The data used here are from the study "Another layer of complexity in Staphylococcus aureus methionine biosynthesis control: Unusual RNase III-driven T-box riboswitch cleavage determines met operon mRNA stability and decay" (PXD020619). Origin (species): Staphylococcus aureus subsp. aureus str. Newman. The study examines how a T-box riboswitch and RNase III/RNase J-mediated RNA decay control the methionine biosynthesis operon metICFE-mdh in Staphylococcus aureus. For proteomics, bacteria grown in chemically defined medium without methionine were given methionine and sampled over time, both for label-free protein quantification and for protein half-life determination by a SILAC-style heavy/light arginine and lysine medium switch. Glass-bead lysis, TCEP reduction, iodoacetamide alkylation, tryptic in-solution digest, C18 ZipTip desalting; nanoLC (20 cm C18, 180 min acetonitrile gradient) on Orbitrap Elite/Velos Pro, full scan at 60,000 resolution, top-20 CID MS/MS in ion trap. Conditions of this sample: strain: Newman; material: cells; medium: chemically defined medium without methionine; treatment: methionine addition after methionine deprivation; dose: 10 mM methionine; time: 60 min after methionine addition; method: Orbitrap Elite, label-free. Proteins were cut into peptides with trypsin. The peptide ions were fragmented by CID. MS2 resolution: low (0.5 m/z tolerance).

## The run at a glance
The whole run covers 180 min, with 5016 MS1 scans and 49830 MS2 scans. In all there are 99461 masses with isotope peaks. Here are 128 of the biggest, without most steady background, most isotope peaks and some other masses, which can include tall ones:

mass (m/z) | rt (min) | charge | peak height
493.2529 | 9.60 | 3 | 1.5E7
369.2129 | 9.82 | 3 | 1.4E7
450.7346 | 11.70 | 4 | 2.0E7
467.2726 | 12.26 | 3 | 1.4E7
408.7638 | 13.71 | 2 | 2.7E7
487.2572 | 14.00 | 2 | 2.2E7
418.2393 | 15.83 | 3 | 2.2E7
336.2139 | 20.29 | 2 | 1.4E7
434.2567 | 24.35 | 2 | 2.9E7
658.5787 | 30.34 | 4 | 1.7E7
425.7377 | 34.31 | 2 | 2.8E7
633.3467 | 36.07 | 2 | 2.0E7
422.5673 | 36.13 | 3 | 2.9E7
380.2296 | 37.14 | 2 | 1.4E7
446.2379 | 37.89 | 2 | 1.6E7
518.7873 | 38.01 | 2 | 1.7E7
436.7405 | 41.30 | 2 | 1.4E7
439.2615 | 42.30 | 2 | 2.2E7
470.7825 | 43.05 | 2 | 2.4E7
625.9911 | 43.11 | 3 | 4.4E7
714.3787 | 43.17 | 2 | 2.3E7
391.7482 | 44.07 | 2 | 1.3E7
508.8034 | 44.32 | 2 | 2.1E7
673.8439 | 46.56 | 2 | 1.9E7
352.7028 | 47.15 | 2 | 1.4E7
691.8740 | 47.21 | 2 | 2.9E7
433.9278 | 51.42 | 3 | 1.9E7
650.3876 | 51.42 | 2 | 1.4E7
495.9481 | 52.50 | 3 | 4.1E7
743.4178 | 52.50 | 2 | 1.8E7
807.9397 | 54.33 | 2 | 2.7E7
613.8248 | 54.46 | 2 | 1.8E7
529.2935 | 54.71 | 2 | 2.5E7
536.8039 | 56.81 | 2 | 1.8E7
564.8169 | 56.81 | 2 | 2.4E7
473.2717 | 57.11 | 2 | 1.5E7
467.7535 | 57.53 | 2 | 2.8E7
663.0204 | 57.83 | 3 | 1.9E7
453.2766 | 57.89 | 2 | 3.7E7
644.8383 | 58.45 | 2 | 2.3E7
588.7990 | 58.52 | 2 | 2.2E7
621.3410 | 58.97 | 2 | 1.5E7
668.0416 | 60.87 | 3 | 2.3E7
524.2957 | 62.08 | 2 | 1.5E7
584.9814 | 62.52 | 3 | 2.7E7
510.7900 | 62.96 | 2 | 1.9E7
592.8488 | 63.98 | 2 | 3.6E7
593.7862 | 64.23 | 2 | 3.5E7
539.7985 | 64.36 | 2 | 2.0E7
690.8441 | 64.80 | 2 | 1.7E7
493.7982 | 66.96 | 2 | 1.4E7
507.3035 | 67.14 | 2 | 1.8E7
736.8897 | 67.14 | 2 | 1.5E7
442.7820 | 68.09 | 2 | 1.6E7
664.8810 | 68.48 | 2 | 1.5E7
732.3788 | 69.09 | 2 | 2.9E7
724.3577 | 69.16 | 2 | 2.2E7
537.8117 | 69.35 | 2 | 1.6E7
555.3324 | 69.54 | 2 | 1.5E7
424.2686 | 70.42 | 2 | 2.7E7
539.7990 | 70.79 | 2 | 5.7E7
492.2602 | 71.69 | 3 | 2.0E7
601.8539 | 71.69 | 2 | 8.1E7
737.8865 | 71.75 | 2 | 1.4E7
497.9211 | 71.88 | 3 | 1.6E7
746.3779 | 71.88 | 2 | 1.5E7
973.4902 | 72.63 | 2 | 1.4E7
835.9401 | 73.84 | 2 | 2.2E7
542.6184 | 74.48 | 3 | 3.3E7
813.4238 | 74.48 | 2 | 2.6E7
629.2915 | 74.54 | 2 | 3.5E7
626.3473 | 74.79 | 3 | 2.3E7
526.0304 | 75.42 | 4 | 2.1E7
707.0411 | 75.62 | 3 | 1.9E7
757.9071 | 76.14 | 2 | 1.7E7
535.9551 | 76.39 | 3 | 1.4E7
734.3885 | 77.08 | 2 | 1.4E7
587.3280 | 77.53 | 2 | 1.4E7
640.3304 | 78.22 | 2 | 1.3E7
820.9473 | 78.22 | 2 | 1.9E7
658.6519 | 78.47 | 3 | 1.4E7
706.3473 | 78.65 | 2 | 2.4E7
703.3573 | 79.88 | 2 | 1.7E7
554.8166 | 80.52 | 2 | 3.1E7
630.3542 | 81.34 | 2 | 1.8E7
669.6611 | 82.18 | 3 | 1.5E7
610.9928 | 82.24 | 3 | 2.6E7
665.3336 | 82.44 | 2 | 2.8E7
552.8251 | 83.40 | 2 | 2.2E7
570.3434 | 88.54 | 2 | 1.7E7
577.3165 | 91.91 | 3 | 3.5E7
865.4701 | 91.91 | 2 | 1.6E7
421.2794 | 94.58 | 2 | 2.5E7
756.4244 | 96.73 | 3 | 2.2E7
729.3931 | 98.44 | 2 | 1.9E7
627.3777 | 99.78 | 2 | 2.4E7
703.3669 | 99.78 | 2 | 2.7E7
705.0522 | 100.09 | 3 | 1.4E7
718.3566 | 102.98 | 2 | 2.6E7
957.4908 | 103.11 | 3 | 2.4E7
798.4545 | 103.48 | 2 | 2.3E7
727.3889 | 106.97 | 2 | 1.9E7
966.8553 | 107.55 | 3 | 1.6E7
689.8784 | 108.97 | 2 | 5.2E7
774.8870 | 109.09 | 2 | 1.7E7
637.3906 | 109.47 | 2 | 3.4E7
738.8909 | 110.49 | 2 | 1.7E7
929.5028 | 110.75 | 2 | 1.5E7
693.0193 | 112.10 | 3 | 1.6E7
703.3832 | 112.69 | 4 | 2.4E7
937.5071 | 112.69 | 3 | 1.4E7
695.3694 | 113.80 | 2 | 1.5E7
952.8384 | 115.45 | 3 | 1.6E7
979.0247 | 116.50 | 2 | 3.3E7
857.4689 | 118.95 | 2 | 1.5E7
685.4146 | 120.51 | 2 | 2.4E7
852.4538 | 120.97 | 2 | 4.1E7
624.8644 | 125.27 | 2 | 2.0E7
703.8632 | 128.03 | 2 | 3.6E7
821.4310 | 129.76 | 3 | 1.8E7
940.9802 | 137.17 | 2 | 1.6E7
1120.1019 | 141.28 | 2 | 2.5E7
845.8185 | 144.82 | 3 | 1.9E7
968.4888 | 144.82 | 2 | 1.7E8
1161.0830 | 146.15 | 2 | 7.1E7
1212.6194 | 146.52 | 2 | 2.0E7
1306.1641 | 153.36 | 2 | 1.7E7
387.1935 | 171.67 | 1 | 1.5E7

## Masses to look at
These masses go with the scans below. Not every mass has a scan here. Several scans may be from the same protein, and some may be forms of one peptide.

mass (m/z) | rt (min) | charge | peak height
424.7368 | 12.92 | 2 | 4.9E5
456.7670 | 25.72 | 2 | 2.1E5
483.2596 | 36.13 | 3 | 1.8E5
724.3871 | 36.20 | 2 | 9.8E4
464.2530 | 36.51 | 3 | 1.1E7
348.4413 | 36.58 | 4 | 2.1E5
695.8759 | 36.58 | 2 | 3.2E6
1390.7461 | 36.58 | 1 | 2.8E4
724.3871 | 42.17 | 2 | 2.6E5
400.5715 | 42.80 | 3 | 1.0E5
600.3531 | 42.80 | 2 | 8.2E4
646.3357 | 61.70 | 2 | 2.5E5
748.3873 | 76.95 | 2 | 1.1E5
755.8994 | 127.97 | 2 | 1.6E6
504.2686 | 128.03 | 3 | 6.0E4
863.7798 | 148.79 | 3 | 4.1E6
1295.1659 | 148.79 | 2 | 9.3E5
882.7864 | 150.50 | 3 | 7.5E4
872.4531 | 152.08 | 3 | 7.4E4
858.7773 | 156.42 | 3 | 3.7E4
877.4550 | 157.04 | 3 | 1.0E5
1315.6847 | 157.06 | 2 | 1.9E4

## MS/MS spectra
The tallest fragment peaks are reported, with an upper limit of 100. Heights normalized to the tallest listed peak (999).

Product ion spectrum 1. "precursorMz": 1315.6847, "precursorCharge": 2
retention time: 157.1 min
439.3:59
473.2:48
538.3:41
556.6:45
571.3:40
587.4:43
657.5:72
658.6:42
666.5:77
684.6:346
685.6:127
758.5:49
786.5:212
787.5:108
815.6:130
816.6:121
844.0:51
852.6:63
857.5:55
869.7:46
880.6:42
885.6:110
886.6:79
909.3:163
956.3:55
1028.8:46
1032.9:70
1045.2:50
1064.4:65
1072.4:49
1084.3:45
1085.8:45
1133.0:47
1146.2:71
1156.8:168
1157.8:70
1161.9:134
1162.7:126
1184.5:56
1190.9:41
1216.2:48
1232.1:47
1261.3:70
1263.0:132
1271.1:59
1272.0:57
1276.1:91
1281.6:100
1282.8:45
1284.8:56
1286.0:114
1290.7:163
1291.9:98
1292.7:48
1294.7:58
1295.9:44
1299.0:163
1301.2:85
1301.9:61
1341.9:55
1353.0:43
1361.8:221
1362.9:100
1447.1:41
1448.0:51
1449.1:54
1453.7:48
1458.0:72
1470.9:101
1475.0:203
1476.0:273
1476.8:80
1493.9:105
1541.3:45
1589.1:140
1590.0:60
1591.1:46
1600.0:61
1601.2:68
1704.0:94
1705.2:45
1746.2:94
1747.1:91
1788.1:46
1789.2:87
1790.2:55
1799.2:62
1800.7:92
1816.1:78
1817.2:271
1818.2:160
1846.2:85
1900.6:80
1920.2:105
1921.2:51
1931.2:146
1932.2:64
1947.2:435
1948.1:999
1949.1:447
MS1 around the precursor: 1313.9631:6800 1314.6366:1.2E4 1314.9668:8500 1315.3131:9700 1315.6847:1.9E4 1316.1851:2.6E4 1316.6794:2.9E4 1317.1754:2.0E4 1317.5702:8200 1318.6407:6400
Fragment ions: 587.4 -> y5+; 684.6 -> y6+; 815.6 -> y7+; 1156.8 -> y10+; 1746.2 -> y15+; 657.5 -> b6+; 786.5 -> b7+; 885.6 -> b8+; 1032.9 -> b9+; 1161.9 -> b10+; 1290.7 -> b11+; 1361.8 -> b12+; 1475.0 -> b13+; 1589.1 -> b14+; 1816.1 -> b16+; 1947.2 -> b17+; 666.5 -> y6-H2O+; 1458.0 -> b13-NH3+; 758.5 -> a7+; 857.5 -> a8+; 1788.1 -> a16+; 685.6 -> y6+ M+1; 787.5 -> b7+ M+1; 886.6 -> b8+ M+1; 1157.8 -> y10+ M+1; 1291.9 -> b11+ M+1; 1362.9 -> b12+ M+1; 1590.0 -> b14+ M+1; 1747.1 -> y15+ M+1
Best match: [Carbamidomethyl]-SGRDALEVFEEAINNIMPVLEVK (0.25); alternatively SGRD[Carbamidomethyl]ALEVFEEAINNIMPVLEVK (0.20)
The site of the modification is ambiguous.

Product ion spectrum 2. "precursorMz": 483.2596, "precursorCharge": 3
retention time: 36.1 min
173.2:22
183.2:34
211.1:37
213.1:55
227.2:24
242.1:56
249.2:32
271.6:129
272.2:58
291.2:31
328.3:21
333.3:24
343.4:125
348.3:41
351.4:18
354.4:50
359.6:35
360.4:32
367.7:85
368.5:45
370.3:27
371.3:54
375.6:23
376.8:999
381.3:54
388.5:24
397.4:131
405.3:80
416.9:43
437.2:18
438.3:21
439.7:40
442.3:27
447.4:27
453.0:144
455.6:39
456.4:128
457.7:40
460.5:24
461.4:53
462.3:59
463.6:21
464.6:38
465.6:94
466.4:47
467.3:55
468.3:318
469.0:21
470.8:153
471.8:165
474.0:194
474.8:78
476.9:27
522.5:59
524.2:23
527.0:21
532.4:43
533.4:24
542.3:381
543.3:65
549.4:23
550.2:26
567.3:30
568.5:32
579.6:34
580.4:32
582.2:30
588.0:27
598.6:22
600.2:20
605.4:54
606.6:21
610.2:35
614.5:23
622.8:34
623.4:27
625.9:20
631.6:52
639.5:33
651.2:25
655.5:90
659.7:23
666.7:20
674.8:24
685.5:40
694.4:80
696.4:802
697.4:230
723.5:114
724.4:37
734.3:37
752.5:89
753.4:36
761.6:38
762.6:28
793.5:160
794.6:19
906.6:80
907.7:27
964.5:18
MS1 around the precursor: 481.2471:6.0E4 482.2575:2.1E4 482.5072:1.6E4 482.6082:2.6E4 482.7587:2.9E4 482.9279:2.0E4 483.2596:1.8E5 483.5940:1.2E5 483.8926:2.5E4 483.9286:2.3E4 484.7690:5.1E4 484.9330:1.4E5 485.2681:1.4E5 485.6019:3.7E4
Fragment ions: none made
Best match: unidentified

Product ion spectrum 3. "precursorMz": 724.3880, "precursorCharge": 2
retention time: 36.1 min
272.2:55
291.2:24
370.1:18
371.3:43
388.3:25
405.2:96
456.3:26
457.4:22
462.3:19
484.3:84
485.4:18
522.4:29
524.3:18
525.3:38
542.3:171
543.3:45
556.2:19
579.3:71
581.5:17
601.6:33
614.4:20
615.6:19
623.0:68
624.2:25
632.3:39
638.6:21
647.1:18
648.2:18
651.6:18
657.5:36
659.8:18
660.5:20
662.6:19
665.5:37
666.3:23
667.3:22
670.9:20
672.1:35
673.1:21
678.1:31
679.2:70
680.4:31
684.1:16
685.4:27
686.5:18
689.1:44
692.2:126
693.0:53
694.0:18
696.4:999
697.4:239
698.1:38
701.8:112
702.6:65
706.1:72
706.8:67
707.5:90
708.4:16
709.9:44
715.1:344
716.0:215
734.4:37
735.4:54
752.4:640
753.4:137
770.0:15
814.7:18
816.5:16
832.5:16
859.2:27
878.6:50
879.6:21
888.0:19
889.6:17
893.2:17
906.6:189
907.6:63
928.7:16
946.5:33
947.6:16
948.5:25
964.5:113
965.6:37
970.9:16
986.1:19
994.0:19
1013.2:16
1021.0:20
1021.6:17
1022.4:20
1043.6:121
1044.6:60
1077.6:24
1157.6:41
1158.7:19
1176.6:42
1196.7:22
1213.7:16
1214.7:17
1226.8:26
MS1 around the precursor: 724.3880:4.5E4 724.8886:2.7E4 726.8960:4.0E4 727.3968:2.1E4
Fragment ions: none made
Best match: unassigned

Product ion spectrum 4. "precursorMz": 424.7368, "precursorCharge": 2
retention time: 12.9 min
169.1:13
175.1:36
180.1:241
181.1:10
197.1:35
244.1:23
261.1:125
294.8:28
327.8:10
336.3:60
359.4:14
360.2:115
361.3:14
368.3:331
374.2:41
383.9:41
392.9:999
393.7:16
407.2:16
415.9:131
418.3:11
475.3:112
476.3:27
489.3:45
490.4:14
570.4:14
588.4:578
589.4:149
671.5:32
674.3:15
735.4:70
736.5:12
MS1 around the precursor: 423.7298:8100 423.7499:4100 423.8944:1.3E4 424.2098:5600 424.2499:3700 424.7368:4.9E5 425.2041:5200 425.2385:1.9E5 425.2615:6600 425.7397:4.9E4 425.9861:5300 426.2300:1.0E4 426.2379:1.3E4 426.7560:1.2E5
Fragment ions: 175.1 -> y1+; 360.2 -> y3+; 475.3 -> y4+; 588.4 -> y5+; 294.8 -> y5++; 735.4 -> y6+; 368.3 -> y6++; 261.1 -> b2+; 374.2 -> b3+; 489.3 -> b4+; 674.3 -> b6+; 244.1 -> b2-NH3+; 415.9 -> p-H2O++; 361.3 -> y3+ M+1; 476.3 -> y4+ M+1; 490.4 -> b4+ M+1; 589.4 -> y5+ M+1; 736.5 -> y6+ M+1
Best match: IM[Oxidation]LDGKR (0.99)

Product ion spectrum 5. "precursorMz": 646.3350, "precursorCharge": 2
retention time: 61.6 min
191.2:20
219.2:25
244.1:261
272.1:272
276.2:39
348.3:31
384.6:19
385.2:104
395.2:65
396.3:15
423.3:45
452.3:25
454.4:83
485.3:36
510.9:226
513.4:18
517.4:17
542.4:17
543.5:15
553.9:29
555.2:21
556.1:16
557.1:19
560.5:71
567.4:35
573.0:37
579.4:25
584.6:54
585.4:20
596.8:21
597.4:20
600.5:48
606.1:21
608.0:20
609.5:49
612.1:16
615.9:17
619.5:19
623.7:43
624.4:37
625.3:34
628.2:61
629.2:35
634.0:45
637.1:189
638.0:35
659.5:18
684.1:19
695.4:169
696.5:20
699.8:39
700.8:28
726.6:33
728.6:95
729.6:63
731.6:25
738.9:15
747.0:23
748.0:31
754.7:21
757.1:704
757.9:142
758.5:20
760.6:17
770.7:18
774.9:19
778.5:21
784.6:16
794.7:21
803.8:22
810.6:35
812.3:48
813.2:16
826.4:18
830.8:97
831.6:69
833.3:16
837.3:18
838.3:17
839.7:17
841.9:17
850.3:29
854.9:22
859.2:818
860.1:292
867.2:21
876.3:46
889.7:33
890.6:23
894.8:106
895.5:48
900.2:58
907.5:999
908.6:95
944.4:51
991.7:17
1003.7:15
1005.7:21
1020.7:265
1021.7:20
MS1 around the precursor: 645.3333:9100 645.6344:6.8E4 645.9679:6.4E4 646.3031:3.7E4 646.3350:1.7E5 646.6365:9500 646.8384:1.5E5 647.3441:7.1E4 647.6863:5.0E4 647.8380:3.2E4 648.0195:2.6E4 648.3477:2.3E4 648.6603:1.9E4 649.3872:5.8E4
Fragment ions: 485.3 -> y4+; 695.4 -> y6+; 907.5 -> y8+; 1020.7 -> y9+; 510.9 -> y9++; 272.1 -> b2+; 385.2 -> b3+; 597.4 -> b5+; 579.4 -> b5-H2O+; 244.1 -> a2+; 454.4 -> a4+ or y8++; 696.5 -> y6+ M+1; 908.6 -> y8+ M+1; 1021.7 -> y9+ M+1
Best match: [Carbamidomethyl]-DVLPDPIHNSK (0.60); alternatively D[Carbamidomethyl]VLPDPIHNSK (0.25)
The site of the modification is ambiguous.

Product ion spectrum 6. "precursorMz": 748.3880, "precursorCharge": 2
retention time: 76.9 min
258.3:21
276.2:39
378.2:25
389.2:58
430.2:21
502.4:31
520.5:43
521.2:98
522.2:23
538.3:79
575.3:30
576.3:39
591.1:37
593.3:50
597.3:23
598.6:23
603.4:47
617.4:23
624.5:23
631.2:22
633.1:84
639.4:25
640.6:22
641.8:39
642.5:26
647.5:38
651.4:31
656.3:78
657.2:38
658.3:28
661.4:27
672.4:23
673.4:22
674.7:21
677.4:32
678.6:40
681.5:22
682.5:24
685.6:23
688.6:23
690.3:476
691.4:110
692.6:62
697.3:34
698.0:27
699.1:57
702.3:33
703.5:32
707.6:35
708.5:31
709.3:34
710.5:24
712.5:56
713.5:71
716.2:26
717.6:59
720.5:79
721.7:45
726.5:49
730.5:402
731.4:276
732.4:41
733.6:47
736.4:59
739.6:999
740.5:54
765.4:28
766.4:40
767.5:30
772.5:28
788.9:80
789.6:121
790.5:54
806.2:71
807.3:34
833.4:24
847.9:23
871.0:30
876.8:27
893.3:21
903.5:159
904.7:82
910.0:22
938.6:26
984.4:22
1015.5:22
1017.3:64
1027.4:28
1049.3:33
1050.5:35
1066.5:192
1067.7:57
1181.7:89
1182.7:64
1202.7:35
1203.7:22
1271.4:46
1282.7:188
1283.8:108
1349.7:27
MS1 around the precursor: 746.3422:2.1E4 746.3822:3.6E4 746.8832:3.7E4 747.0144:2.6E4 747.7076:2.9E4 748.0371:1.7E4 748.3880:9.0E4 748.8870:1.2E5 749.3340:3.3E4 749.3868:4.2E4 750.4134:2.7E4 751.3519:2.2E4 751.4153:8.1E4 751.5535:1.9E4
Fragment ions: 276.2 -> y2+; 389.2 -> y3+; 502.4 -> y4+; 603.4 -> y5+; 690.3 -> y6+; 789.6 -> y7+; 903.5 -> y8+; 1066.5 -> y9+; 1181.7 -> y10+; 1282.7 -> y11+; 430.2 -> b4+; 593.3 -> b5+; 806.2 -> b7+; 893.3 -> b8+; 1349.7 -> b12+; 672.4 -> y6-H2O+; 633.1 -> y11-H2O++; 575.3 -> b5-H2O+; 576.3 -> b5-NH3+; 739.6 -> p-H2O++; 691.4 -> y6+ M+1; 790.5 -> y7+ M+1; 807.3 -> b7+ M+1; 904.7 -> y8+ M+1; 1182.7 -> y10+ M+1; 1283.8 -> y11+ M+1
Best match: VNTDYNVSTLIEK (0.99)

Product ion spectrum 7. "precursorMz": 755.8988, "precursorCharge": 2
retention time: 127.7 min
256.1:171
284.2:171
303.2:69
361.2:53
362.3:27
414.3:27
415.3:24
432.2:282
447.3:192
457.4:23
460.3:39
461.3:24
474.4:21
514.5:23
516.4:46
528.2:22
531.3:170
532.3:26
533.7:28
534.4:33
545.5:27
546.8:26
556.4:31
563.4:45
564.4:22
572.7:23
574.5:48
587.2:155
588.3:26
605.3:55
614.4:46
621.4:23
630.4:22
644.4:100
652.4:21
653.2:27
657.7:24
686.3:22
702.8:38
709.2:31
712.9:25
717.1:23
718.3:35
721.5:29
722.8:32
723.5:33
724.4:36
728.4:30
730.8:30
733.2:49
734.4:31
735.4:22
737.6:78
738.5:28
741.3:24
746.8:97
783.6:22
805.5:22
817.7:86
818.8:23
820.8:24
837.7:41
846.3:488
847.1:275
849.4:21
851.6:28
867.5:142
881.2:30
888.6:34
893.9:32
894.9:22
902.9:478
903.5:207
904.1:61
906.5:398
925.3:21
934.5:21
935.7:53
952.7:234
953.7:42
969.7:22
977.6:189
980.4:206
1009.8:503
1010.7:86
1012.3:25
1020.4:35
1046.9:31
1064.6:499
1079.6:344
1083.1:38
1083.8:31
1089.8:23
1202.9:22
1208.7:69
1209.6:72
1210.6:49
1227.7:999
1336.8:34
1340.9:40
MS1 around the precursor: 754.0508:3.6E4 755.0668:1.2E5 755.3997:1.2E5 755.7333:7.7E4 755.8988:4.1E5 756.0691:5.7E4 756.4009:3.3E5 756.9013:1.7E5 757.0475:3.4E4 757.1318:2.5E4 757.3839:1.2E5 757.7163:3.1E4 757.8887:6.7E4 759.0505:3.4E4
Fragment ions: 303.2 -> y2+; 432.2 -> y3+; 531.3 -> y4+; 644.4 -> y5+; 906.5 -> y7+; 977.6 -> y8+; 1064.6 -> y9+; 1227.7 -> y10+; 284.2 -> b2+; 447.3 -> b3+; 534.4 -> b4+; 605.3 -> b5+; 867.5 -> b7+; 980.4 -> b8+; 1079.6 -> b9+; 1208.7 -> b10+; 1336.8 -> b11+; 414.3 -> y3-H2O+; 1209.6 -> y10-H2O+; 516.4 -> b4-H2O+; 587.2 -> b5-H2O+; 849.4 -> b7-H2O+; 256.1 -> a2+; 746.8 -> p-H2O++; 532.3 -> y4+ M+1; 588.3 -> b5-H2O+ M+1
Best match: [Carbamidomethyl]-ILYSAFDLVEQR (0.90)

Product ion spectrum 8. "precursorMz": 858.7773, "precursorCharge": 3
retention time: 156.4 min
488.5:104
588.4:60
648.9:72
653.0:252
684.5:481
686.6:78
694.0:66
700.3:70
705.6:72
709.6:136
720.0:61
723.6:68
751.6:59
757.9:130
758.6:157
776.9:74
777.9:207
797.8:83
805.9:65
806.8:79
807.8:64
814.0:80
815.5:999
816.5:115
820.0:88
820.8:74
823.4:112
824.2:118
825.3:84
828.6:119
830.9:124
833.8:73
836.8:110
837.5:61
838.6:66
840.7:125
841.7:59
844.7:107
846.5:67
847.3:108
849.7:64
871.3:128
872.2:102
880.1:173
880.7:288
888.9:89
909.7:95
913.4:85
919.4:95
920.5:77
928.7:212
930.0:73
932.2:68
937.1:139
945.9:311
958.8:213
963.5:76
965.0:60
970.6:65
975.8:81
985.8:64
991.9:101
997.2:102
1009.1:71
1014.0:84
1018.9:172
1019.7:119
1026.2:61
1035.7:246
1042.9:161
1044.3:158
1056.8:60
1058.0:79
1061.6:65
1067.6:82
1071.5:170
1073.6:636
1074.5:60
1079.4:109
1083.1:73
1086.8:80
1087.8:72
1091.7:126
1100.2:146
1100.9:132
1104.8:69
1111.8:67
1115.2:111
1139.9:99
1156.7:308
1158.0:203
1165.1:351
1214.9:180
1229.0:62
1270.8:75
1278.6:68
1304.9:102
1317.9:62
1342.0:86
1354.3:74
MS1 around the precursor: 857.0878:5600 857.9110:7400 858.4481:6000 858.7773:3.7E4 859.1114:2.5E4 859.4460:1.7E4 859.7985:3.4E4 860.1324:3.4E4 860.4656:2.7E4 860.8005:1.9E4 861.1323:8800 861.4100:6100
Fragment ions: 488.5 -> y4+; 684.5 -> y6+; 815.5 -> y7+; 928.7 -> y8+; 1042.9 -> y9+; 1270.8 -> y11+; 1342.0 -> y12+; 828.6 -> b8+; 975.8 -> b9+; 1104.8 -> b10+; 1304.9 -> b12+; 653.0 -> b12++; 709.6 -> b13++; 824.2 -> b15++; 880.7 -> b16++; 945.9 -> b17++; 1044.3 -> b19++; 1100.9 -> b20++; 1165.1 -> b21++; 1214.9 -> b22++; 1139.9 -> y10-H2O+; 1086.8 -> b10-H2O+; 816.5 -> y7+ M+1
Best match: SGRDALEVFEEAIN[Deamidated]NIMPVLEVK (0.75); alternatively SGRDALEVFEEAINN[Deamidated]IMPVLEVK (0.15)
The site of the modification is ambiguous.

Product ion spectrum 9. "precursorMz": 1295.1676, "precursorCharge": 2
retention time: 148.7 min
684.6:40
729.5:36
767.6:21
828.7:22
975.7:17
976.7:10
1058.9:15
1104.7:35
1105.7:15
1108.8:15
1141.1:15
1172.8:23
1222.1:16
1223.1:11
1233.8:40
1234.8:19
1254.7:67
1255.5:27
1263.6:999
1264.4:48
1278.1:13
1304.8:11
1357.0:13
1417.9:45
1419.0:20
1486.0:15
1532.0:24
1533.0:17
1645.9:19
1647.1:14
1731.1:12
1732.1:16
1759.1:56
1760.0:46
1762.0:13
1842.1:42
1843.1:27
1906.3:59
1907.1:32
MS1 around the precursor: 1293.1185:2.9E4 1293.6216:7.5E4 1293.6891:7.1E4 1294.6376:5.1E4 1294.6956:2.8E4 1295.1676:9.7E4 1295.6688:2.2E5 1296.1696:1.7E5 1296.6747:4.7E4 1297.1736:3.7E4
Fragment ions: 684.6 -> y6+; 1172.8 -> y10+; 729.5 -> b7+; 828.7 -> b8+; 975.7 -> b9+; 1104.7 -> b10+; 1233.8 -> b11+; 1304.8 -> b12+; 1417.9 -> b13+; 1532.0 -> b14+; 1645.9 -> b15+; 1759.1 -> b16+; 1906.3 -> b17+; 976.7 -> b9+ M+1; 1105.7 -> b10+ M+1; 1234.8 -> b11+ M+1; 1419.0 -> b13+ M+1; 1533.0 -> b14+ M+1; 1647.1 -> b15+ M+1; 1760.0 -> b16+ M+1; 1907.1 -> b17+ M+1
Best match: SGRDALEVFEEAINNIM[Oxidation]PVLEVK (0.99)

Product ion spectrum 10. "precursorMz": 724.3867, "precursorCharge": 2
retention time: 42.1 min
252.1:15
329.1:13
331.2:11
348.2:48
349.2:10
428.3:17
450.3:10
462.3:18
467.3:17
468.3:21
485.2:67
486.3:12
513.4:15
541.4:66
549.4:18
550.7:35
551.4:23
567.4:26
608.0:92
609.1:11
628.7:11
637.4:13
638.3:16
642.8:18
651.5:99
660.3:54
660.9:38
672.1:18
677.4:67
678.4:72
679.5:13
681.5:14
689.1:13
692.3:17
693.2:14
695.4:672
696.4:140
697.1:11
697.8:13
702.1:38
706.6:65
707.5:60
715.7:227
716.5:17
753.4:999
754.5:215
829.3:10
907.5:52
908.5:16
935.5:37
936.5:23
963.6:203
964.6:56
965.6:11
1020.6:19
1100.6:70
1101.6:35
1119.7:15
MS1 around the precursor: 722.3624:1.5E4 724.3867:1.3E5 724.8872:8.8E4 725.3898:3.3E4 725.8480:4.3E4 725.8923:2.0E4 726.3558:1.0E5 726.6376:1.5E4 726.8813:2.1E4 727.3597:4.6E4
Fragment ions: 348.2 -> y3+; 485.2 -> y4+; 695.4 -> y6+; 907.5 -> y8+; 541.4 -> b4+; 753.4 -> b6+; 963.6 -> b8+; 1100.6 -> b9+; 608.0 -> b10++; 651.5 -> b11++; 468.3 -> y4-NH3+; 677.4 -> y6-H2O+; 678.4 -> y6-NH3+; 715.7 -> p-H2O++; 486.3 -> y4+ M+1; 679.5 -> y6-NH3+ M+1; 696.4 -> y6+ M+1; 754.5 -> b6+ M+1; 908.5 -> y8+ M+1; 964.6 -> b8+ M+1
Best match: [Carbamidomethyl]-RDVLPDPIHNSK (0.55); alternatively RD[Carbamidomethyl]VLPDPIHNSK (0.10)
The site of the modification is ambiguous.

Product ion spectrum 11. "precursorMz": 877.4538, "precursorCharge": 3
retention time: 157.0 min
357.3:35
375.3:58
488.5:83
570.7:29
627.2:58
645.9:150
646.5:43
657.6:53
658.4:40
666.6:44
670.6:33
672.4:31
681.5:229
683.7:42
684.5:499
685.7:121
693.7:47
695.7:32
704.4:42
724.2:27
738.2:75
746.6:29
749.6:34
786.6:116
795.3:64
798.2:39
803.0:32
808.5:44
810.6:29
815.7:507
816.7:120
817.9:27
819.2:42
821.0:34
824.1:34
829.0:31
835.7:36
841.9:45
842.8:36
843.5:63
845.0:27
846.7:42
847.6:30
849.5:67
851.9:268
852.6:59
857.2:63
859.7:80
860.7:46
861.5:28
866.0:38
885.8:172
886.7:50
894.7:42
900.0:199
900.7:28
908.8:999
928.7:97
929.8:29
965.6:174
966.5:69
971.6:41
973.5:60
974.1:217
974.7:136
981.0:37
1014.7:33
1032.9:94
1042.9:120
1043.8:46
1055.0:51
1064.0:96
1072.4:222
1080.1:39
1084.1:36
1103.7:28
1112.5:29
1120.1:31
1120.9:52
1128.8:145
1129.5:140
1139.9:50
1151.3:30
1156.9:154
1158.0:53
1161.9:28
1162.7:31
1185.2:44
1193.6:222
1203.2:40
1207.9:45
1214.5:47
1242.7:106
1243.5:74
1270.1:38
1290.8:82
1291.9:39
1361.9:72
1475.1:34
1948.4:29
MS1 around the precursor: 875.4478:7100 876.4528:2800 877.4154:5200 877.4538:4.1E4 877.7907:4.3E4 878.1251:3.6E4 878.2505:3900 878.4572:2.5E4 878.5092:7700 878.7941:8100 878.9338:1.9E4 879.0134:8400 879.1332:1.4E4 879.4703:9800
Fragment ions: 488.5 -> y4+; 684.5 -> y6+; 815.7 -> y7+; 928.7 -> y8+; 1042.9 -> y9+; 1156.9 -> y10+; 657.6 -> b6+; 786.6 -> b7+; 885.8 -> b8+; 1032.9 -> b9+; 1161.9 -> b10+; 1290.8 -> b11+; 645.9 -> b11++; 1361.9 -> b12+; 681.5 -> b12++; 1475.1 -> b13+; 738.2 -> b13++; 795.3 -> b14++; 908.8 -> b16++; 974.1 -> b17++; 1072.4 -> b19++; 1193.6 -> b21++; 1242.7 -> b22++; 666.6 -> y6-H2O+; 685.7 -> y6+ M+1; 816.7 -> y7+ M+1; 886.7 -> b8+ M+1; 929.8 -> y8+ M+1; 1043.8 -> y9+ M+1; 1158.0 -> y10+ M+1; 1291.9 -> b11+ M+1
Best match: [Carbamidomethyl]-SGRDALEVFEEAINNIMPVLEVK (0.50); alternatively SGRD[Carbamidomethyl]ALEVFEEAINNIMPVLEVK (0.10)
The site of the modification is ambiguous.

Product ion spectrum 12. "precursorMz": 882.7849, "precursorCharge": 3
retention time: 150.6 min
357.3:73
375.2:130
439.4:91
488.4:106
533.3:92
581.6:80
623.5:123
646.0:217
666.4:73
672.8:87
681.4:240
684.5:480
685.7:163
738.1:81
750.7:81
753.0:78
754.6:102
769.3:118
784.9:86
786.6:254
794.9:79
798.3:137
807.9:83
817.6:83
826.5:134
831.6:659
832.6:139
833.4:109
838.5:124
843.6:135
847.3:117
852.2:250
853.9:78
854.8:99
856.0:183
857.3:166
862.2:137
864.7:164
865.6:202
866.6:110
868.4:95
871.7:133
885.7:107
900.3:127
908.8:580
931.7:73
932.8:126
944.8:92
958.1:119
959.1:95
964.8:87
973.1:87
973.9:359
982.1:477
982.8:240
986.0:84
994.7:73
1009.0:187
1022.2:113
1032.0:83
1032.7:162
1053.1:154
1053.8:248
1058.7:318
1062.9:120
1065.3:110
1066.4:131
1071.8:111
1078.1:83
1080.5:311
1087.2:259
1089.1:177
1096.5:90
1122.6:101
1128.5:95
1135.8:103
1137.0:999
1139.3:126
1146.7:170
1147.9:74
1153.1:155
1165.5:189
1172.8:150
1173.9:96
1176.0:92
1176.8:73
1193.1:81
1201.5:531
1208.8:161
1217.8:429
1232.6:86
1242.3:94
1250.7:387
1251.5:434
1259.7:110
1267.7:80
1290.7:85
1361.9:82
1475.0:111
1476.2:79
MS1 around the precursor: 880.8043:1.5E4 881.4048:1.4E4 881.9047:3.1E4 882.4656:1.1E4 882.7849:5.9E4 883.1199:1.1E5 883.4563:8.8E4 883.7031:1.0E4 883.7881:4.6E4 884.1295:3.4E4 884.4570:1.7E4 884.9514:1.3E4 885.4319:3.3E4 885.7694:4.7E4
Relative to scan 9, the neutral mass is about 57.01 Da heavier. Recurring here: scan 9's y6+ and y10+. Shifted by that mass: that scan's b8+ to 885.7, b9+ to 1032.7, b11+ to 1290.7, b12+ to 1361.9, b13+ to 1475.0.
Fragment ions: 375.2 -> y3+; 488.4 -> y4+; 684.5 -> y6+; 831.6 -> y7+; 944.8 -> y8+; 1058.7 -> y9+; 1172.8 -> y10+; 885.7 -> b8+; 1032.7 -> b9+; 581.6 -> b10++; 1290.7 -> b11+; 646.0 -> b11++; 1361.9 -> b12+; 681.4 -> b12++; 1475.0 -> b13+; 738.1 -> b13++; 794.9 -> b14++; 852.2 -> b15++; 908.8 -> b16++; 982.1 -> b17++; 1080.5 -> b19++; 1137.0 -> b20++; 1201.5 -> b21++; 1250.7 -> b22++; 357.3 -> y3-H2O+; 666.4 -> y6-H2O+; 685.7 -> y6+ M+1; 832.6 -> y7+ M+1; 1173.9 -> y10+ M+1
Best match: [Carbamidomethyl]-SGRDALEVFEEAINNIM[Oxidation]PVLEVK (0.60); alternatively SGRDALE[Carbamidomethyl]VFEEAINNIM[Oxidation]PVLEVK (0.05); alternatively SGRD[Carbamidomethyl]ALEVFEEAINNIM[Oxidation]PVLEVK (0.05)
The site of the modification is ambiguous.

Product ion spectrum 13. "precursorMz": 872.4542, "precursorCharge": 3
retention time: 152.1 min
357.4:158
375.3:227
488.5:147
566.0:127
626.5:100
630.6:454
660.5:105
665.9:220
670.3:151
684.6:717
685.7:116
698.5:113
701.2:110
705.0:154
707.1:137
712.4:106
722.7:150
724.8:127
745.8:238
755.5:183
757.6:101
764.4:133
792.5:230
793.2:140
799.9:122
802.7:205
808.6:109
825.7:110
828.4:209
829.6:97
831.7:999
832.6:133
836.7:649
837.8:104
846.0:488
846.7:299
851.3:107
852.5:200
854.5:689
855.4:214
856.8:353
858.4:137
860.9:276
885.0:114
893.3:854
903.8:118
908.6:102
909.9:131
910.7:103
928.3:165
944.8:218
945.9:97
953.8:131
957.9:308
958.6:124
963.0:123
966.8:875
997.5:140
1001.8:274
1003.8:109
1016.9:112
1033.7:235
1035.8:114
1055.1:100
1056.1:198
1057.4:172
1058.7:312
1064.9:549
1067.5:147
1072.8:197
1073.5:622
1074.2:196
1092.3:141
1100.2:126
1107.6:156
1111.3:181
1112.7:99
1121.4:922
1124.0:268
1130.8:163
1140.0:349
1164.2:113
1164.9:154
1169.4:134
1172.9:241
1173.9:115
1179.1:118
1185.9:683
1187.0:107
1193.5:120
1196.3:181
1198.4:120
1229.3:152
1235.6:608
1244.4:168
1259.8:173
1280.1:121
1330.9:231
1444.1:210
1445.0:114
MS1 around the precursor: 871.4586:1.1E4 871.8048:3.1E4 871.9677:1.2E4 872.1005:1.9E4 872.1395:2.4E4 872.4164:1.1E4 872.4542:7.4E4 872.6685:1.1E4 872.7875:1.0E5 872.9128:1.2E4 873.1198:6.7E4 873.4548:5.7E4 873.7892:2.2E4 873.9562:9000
Relative to scan 9, the neutral mass is about 26.02 Da heavier. The peaks in common include scan 9's y6+ and y10+. Shifted by that mass: that scan's b7+ to 755.5, b8+ to 854.5, b9+ to 1001.8, b10+ to 1130.8, b11+ to 1259.8.
Fragment ions: 375.3 -> y3+; 488.5 -> y4+; 684.6 -> y6+; 831.7 -> y7+; 944.8 -> y8+; 1058.7 -> y9+; 1172.9 -> y10+; 626.5 -> b6+; 755.5 -> b7+; 854.5 -> b8+; 1001.8 -> b9+; 1130.8 -> b10+; 566.0 -> b10++; 1259.8 -> b11+; 630.6 -> b11++; 1330.9 -> b12+; 665.9 -> b12++; 722.7 -> b13++; 836.7 -> b15++; 893.3 -> b16++; 966.8 -> b17++; 1064.9 -> b19++; 1121.4 -> b20++; 1185.9 -> b21++; 357.4 -> y3-H2O+; 957.9 -> b17-H2O++; 685.7 -> y6+ M+1; 832.6 -> y7+ M+1; 855.4 -> b8+ M+1; 945.9 -> y8+ M+1; 1173.9 -> y10+ M+1
Best match: [Delta:H(2)C(2)]-SGRDALEVFEEAINNIM[Oxidation]PVLEVK (0.60)

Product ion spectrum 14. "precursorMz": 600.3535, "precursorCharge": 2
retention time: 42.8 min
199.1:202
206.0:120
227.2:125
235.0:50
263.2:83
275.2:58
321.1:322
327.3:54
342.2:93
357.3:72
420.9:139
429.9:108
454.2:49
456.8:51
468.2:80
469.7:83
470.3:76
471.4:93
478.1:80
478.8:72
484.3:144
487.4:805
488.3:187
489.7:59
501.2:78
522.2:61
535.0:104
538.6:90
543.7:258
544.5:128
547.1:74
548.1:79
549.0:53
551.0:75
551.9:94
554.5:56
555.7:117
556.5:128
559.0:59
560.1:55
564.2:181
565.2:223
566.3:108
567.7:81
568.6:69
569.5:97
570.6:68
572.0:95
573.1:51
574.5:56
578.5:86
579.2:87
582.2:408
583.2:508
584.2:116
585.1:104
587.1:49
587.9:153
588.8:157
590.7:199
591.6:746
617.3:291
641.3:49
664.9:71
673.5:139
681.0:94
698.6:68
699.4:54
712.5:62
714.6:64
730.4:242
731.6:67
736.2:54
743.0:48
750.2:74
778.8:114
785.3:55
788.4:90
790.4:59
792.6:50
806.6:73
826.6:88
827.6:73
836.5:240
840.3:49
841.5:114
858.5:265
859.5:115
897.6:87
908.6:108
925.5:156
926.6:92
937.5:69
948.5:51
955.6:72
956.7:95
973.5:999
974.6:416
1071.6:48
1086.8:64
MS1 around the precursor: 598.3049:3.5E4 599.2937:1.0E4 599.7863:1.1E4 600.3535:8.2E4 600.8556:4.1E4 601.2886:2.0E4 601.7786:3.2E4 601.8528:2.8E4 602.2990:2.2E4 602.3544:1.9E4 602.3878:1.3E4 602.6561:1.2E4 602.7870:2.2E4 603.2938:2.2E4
Fragment ions: 275.2 -> y2+; 488.3 -> y4+; 617.3 -> y5+; 730.4 -> y6+; 858.5 -> y7+; 429.9 -> y7++; 973.5 -> y8+; 487.4 -> y8++; 543.7 -> y9++; 227.2 -> b2+; 342.2 -> b3+; 583.2 -> b5+; 925.5 -> b8+; 357.3 -> y3-NH3+; 199.1 -> a2+; 591.6 -> p-H2O++; 584.2 -> b5+ M+1; 731.6 -> y6+ M+1; 859.5 -> y7+ M+1; 926.6 -> b8+ M+1; 974.6 -> y8+ M+1
Best match: LIDQLENVKK (0.99)

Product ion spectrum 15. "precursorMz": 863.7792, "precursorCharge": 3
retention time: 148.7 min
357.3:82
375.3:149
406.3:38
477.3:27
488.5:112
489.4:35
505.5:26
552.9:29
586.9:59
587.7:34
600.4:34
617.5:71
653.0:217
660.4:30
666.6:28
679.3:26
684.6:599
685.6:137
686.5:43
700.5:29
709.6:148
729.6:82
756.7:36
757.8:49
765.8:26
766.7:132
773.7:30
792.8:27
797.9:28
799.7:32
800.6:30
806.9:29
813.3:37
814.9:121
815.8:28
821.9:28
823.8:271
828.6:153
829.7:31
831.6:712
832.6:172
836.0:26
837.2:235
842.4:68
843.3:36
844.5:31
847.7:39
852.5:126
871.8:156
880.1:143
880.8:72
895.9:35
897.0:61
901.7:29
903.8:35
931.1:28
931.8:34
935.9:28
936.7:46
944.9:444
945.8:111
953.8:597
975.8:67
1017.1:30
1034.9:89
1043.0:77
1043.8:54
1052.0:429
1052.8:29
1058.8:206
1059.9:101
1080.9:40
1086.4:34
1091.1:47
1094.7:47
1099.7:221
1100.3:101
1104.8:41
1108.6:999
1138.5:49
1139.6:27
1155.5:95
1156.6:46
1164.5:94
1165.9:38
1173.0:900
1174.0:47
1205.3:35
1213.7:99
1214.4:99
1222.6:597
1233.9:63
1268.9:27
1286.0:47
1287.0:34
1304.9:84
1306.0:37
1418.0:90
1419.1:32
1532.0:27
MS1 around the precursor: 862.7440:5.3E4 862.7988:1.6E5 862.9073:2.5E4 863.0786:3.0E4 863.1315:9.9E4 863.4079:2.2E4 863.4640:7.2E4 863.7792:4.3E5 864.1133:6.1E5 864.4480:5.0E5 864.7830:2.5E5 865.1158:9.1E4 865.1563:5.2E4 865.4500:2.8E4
Same neutral mass as scan 9, at another charge and at about the same time. Shared peaks include that scan's b8+, b9+, b10+, b11+, b12+, b13+, b14+ and y6+.
Fragment ions: 375.3 -> y3+; 488.5 -> y4+; 684.6 -> y6+; 831.6 -> y7+; 944.9 -> y8+; 1058.8 -> y9+; 600.4 -> b6+; 729.6 -> b7+; 828.6 -> b8+; 975.8 -> b9+; 1104.8 -> b10+; 1233.9 -> b11+; 617.5 -> b11++; 1304.9 -> b12+; 653.0 -> b12++; 1418.0 -> b13+; 709.6 -> b13++; 1532.0 -> b14+; 766.7 -> b14++; 823.8 -> b15++; 880.1 -> b16++; 953.8 -> b17++; 1052.0 -> b19++; 1222.6 -> b22++; 357.3 -> y3-H2O+; 666.6 -> y6-H2O+; 1173.0 -> b21++ or y10+; 489.4 -> y4+ M+1; 685.6 -> y6+ M+1; 829.7 -> b8+ M+1; 832.6 -> y7+ M+1; 945.8 -> y8+ M+1; 1059.9 -> y9+ M+1; 1306.0 -> b12+ M+1; 1419.1 -> b13+ M+1
Best match: SGRDALEVFEEAINNIM[Oxidation]PVLEVK (0.99)

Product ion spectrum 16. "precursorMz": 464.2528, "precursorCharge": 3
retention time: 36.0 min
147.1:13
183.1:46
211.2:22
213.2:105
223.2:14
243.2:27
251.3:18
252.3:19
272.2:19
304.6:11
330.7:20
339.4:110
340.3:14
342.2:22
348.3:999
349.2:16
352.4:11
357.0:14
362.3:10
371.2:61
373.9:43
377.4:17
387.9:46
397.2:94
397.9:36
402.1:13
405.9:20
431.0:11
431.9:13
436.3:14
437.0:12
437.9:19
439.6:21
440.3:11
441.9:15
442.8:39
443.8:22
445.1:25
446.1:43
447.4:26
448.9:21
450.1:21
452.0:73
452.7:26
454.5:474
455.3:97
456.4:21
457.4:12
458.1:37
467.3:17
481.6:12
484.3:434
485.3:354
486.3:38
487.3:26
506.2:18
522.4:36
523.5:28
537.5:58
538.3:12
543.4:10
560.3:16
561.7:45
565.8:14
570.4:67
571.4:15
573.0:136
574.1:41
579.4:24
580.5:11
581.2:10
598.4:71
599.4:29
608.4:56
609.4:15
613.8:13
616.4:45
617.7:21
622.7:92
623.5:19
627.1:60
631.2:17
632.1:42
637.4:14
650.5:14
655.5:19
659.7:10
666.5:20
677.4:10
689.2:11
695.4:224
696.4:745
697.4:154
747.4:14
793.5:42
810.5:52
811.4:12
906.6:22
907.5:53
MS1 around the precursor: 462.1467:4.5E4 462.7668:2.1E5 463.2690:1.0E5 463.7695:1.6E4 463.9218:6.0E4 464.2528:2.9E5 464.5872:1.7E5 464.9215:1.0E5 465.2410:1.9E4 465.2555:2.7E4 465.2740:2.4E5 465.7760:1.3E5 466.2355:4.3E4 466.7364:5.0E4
Fragment ions: 348.3 -> y3+; 485.3 -> y4+; 598.4 -> y5+; 695.4 -> y6+; 810.5 -> y7+; 907.5 -> y8+; 454.5 -> y8++; 371.2 -> b3+; 484.3 -> b4+; 696.4 -> b6+; 793.5 -> b7+; 906.6 -> b8+; 522.4 -> b9++; 579.4 -> b10++; 622.7 -> b11++; 339.4 -> y6-H2O++; 486.3 -> y4+ M+1; 599.4 -> y5+ M+1; 697.4 -> b6+ M+1; 811.4 -> y7+ M+1
Best match: RDVLPDPIHNSK (0.99)

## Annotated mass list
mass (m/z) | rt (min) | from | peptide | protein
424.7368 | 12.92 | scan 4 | IM[Oxidation]LDGKR | rpsG
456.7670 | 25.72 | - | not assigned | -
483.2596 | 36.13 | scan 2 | not assigned | -
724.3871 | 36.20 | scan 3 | not assigned | -
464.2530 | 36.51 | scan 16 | RDVLPDPIHNSK | rpsG
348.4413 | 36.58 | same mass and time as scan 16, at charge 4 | RDVLPDPIHNSK | rpsG
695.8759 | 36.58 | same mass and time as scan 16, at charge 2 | RDVLPDPIHNSK | rpsG
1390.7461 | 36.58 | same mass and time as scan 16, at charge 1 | RDVLPDPIHNSK | rpsG
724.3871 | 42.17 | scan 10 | [Carbamidomethyl]-RDVLPDPIHNSK (uncertain) | rpsG, if the peptide is right
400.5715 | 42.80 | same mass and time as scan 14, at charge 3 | LIDQLENVKK | esaA
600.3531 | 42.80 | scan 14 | LIDQLENVKK | esaA
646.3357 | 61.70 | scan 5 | [Carbamidomethyl]-DVLPDPIHNSK (site uncertain) | rpsG
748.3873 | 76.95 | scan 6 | VNTDYNVSTLIEK | esaA
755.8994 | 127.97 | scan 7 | [Carbamidomethyl]-ILYSAFDLVEQR | rpsG
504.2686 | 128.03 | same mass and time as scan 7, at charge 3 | [Carbamidomethyl]-ILYSAFDLVEQR | rpsG
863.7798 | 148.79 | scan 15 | SGRDALEVFEEAINNIM[Oxidation]PVLEVK | rpsG
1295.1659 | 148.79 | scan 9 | SGRDALEVFEEAINNIM[Oxidation]PVLEVK | rpsG
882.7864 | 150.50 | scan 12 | [Carbamidomethyl]-SGRDALEVFEEAINNIM[Oxidation]PVLEVK (uncertain) | rpsG, if the peptide is right
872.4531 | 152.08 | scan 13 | [Delta:H(2)C(2)]-SGRDALEVFEEAINNIM[Oxidation]PVLEVK (uncertain) | rpsG, if the peptide is right
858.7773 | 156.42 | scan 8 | SGRDALEVFEEAIN[Deamidated]NIMPVLEVK (site uncertain) | rpsG
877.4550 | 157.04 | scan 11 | [Carbamidomethyl]-SGRDALEVFEEAINNIMPVLEVK (only a guess) | rpsG, if the peptide is right
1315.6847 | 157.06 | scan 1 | [Carbamidomethyl]-SGRDALEVFEEAINNIMPVLEVK (only a guess) | rpsG, if the peptide is right

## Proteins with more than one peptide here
- Scans 4, 5, 7, 8, 9, 15 and 16: 5 peptides of Small ribosomal subunit protein uS7 (rpsG, A6QEJ8). These scans cover residues 10-21, 30-36 and 42-76 of its 156 residues. Scans 1, 10, 11, 12 and 13 may belong here too.
- Scans 6 and 14: 2 peptides of Type VII secretion system accessory factor EsaA (esaA, P0C049). These scans cover residues 243-255 and 670-679 of its 1009 residues.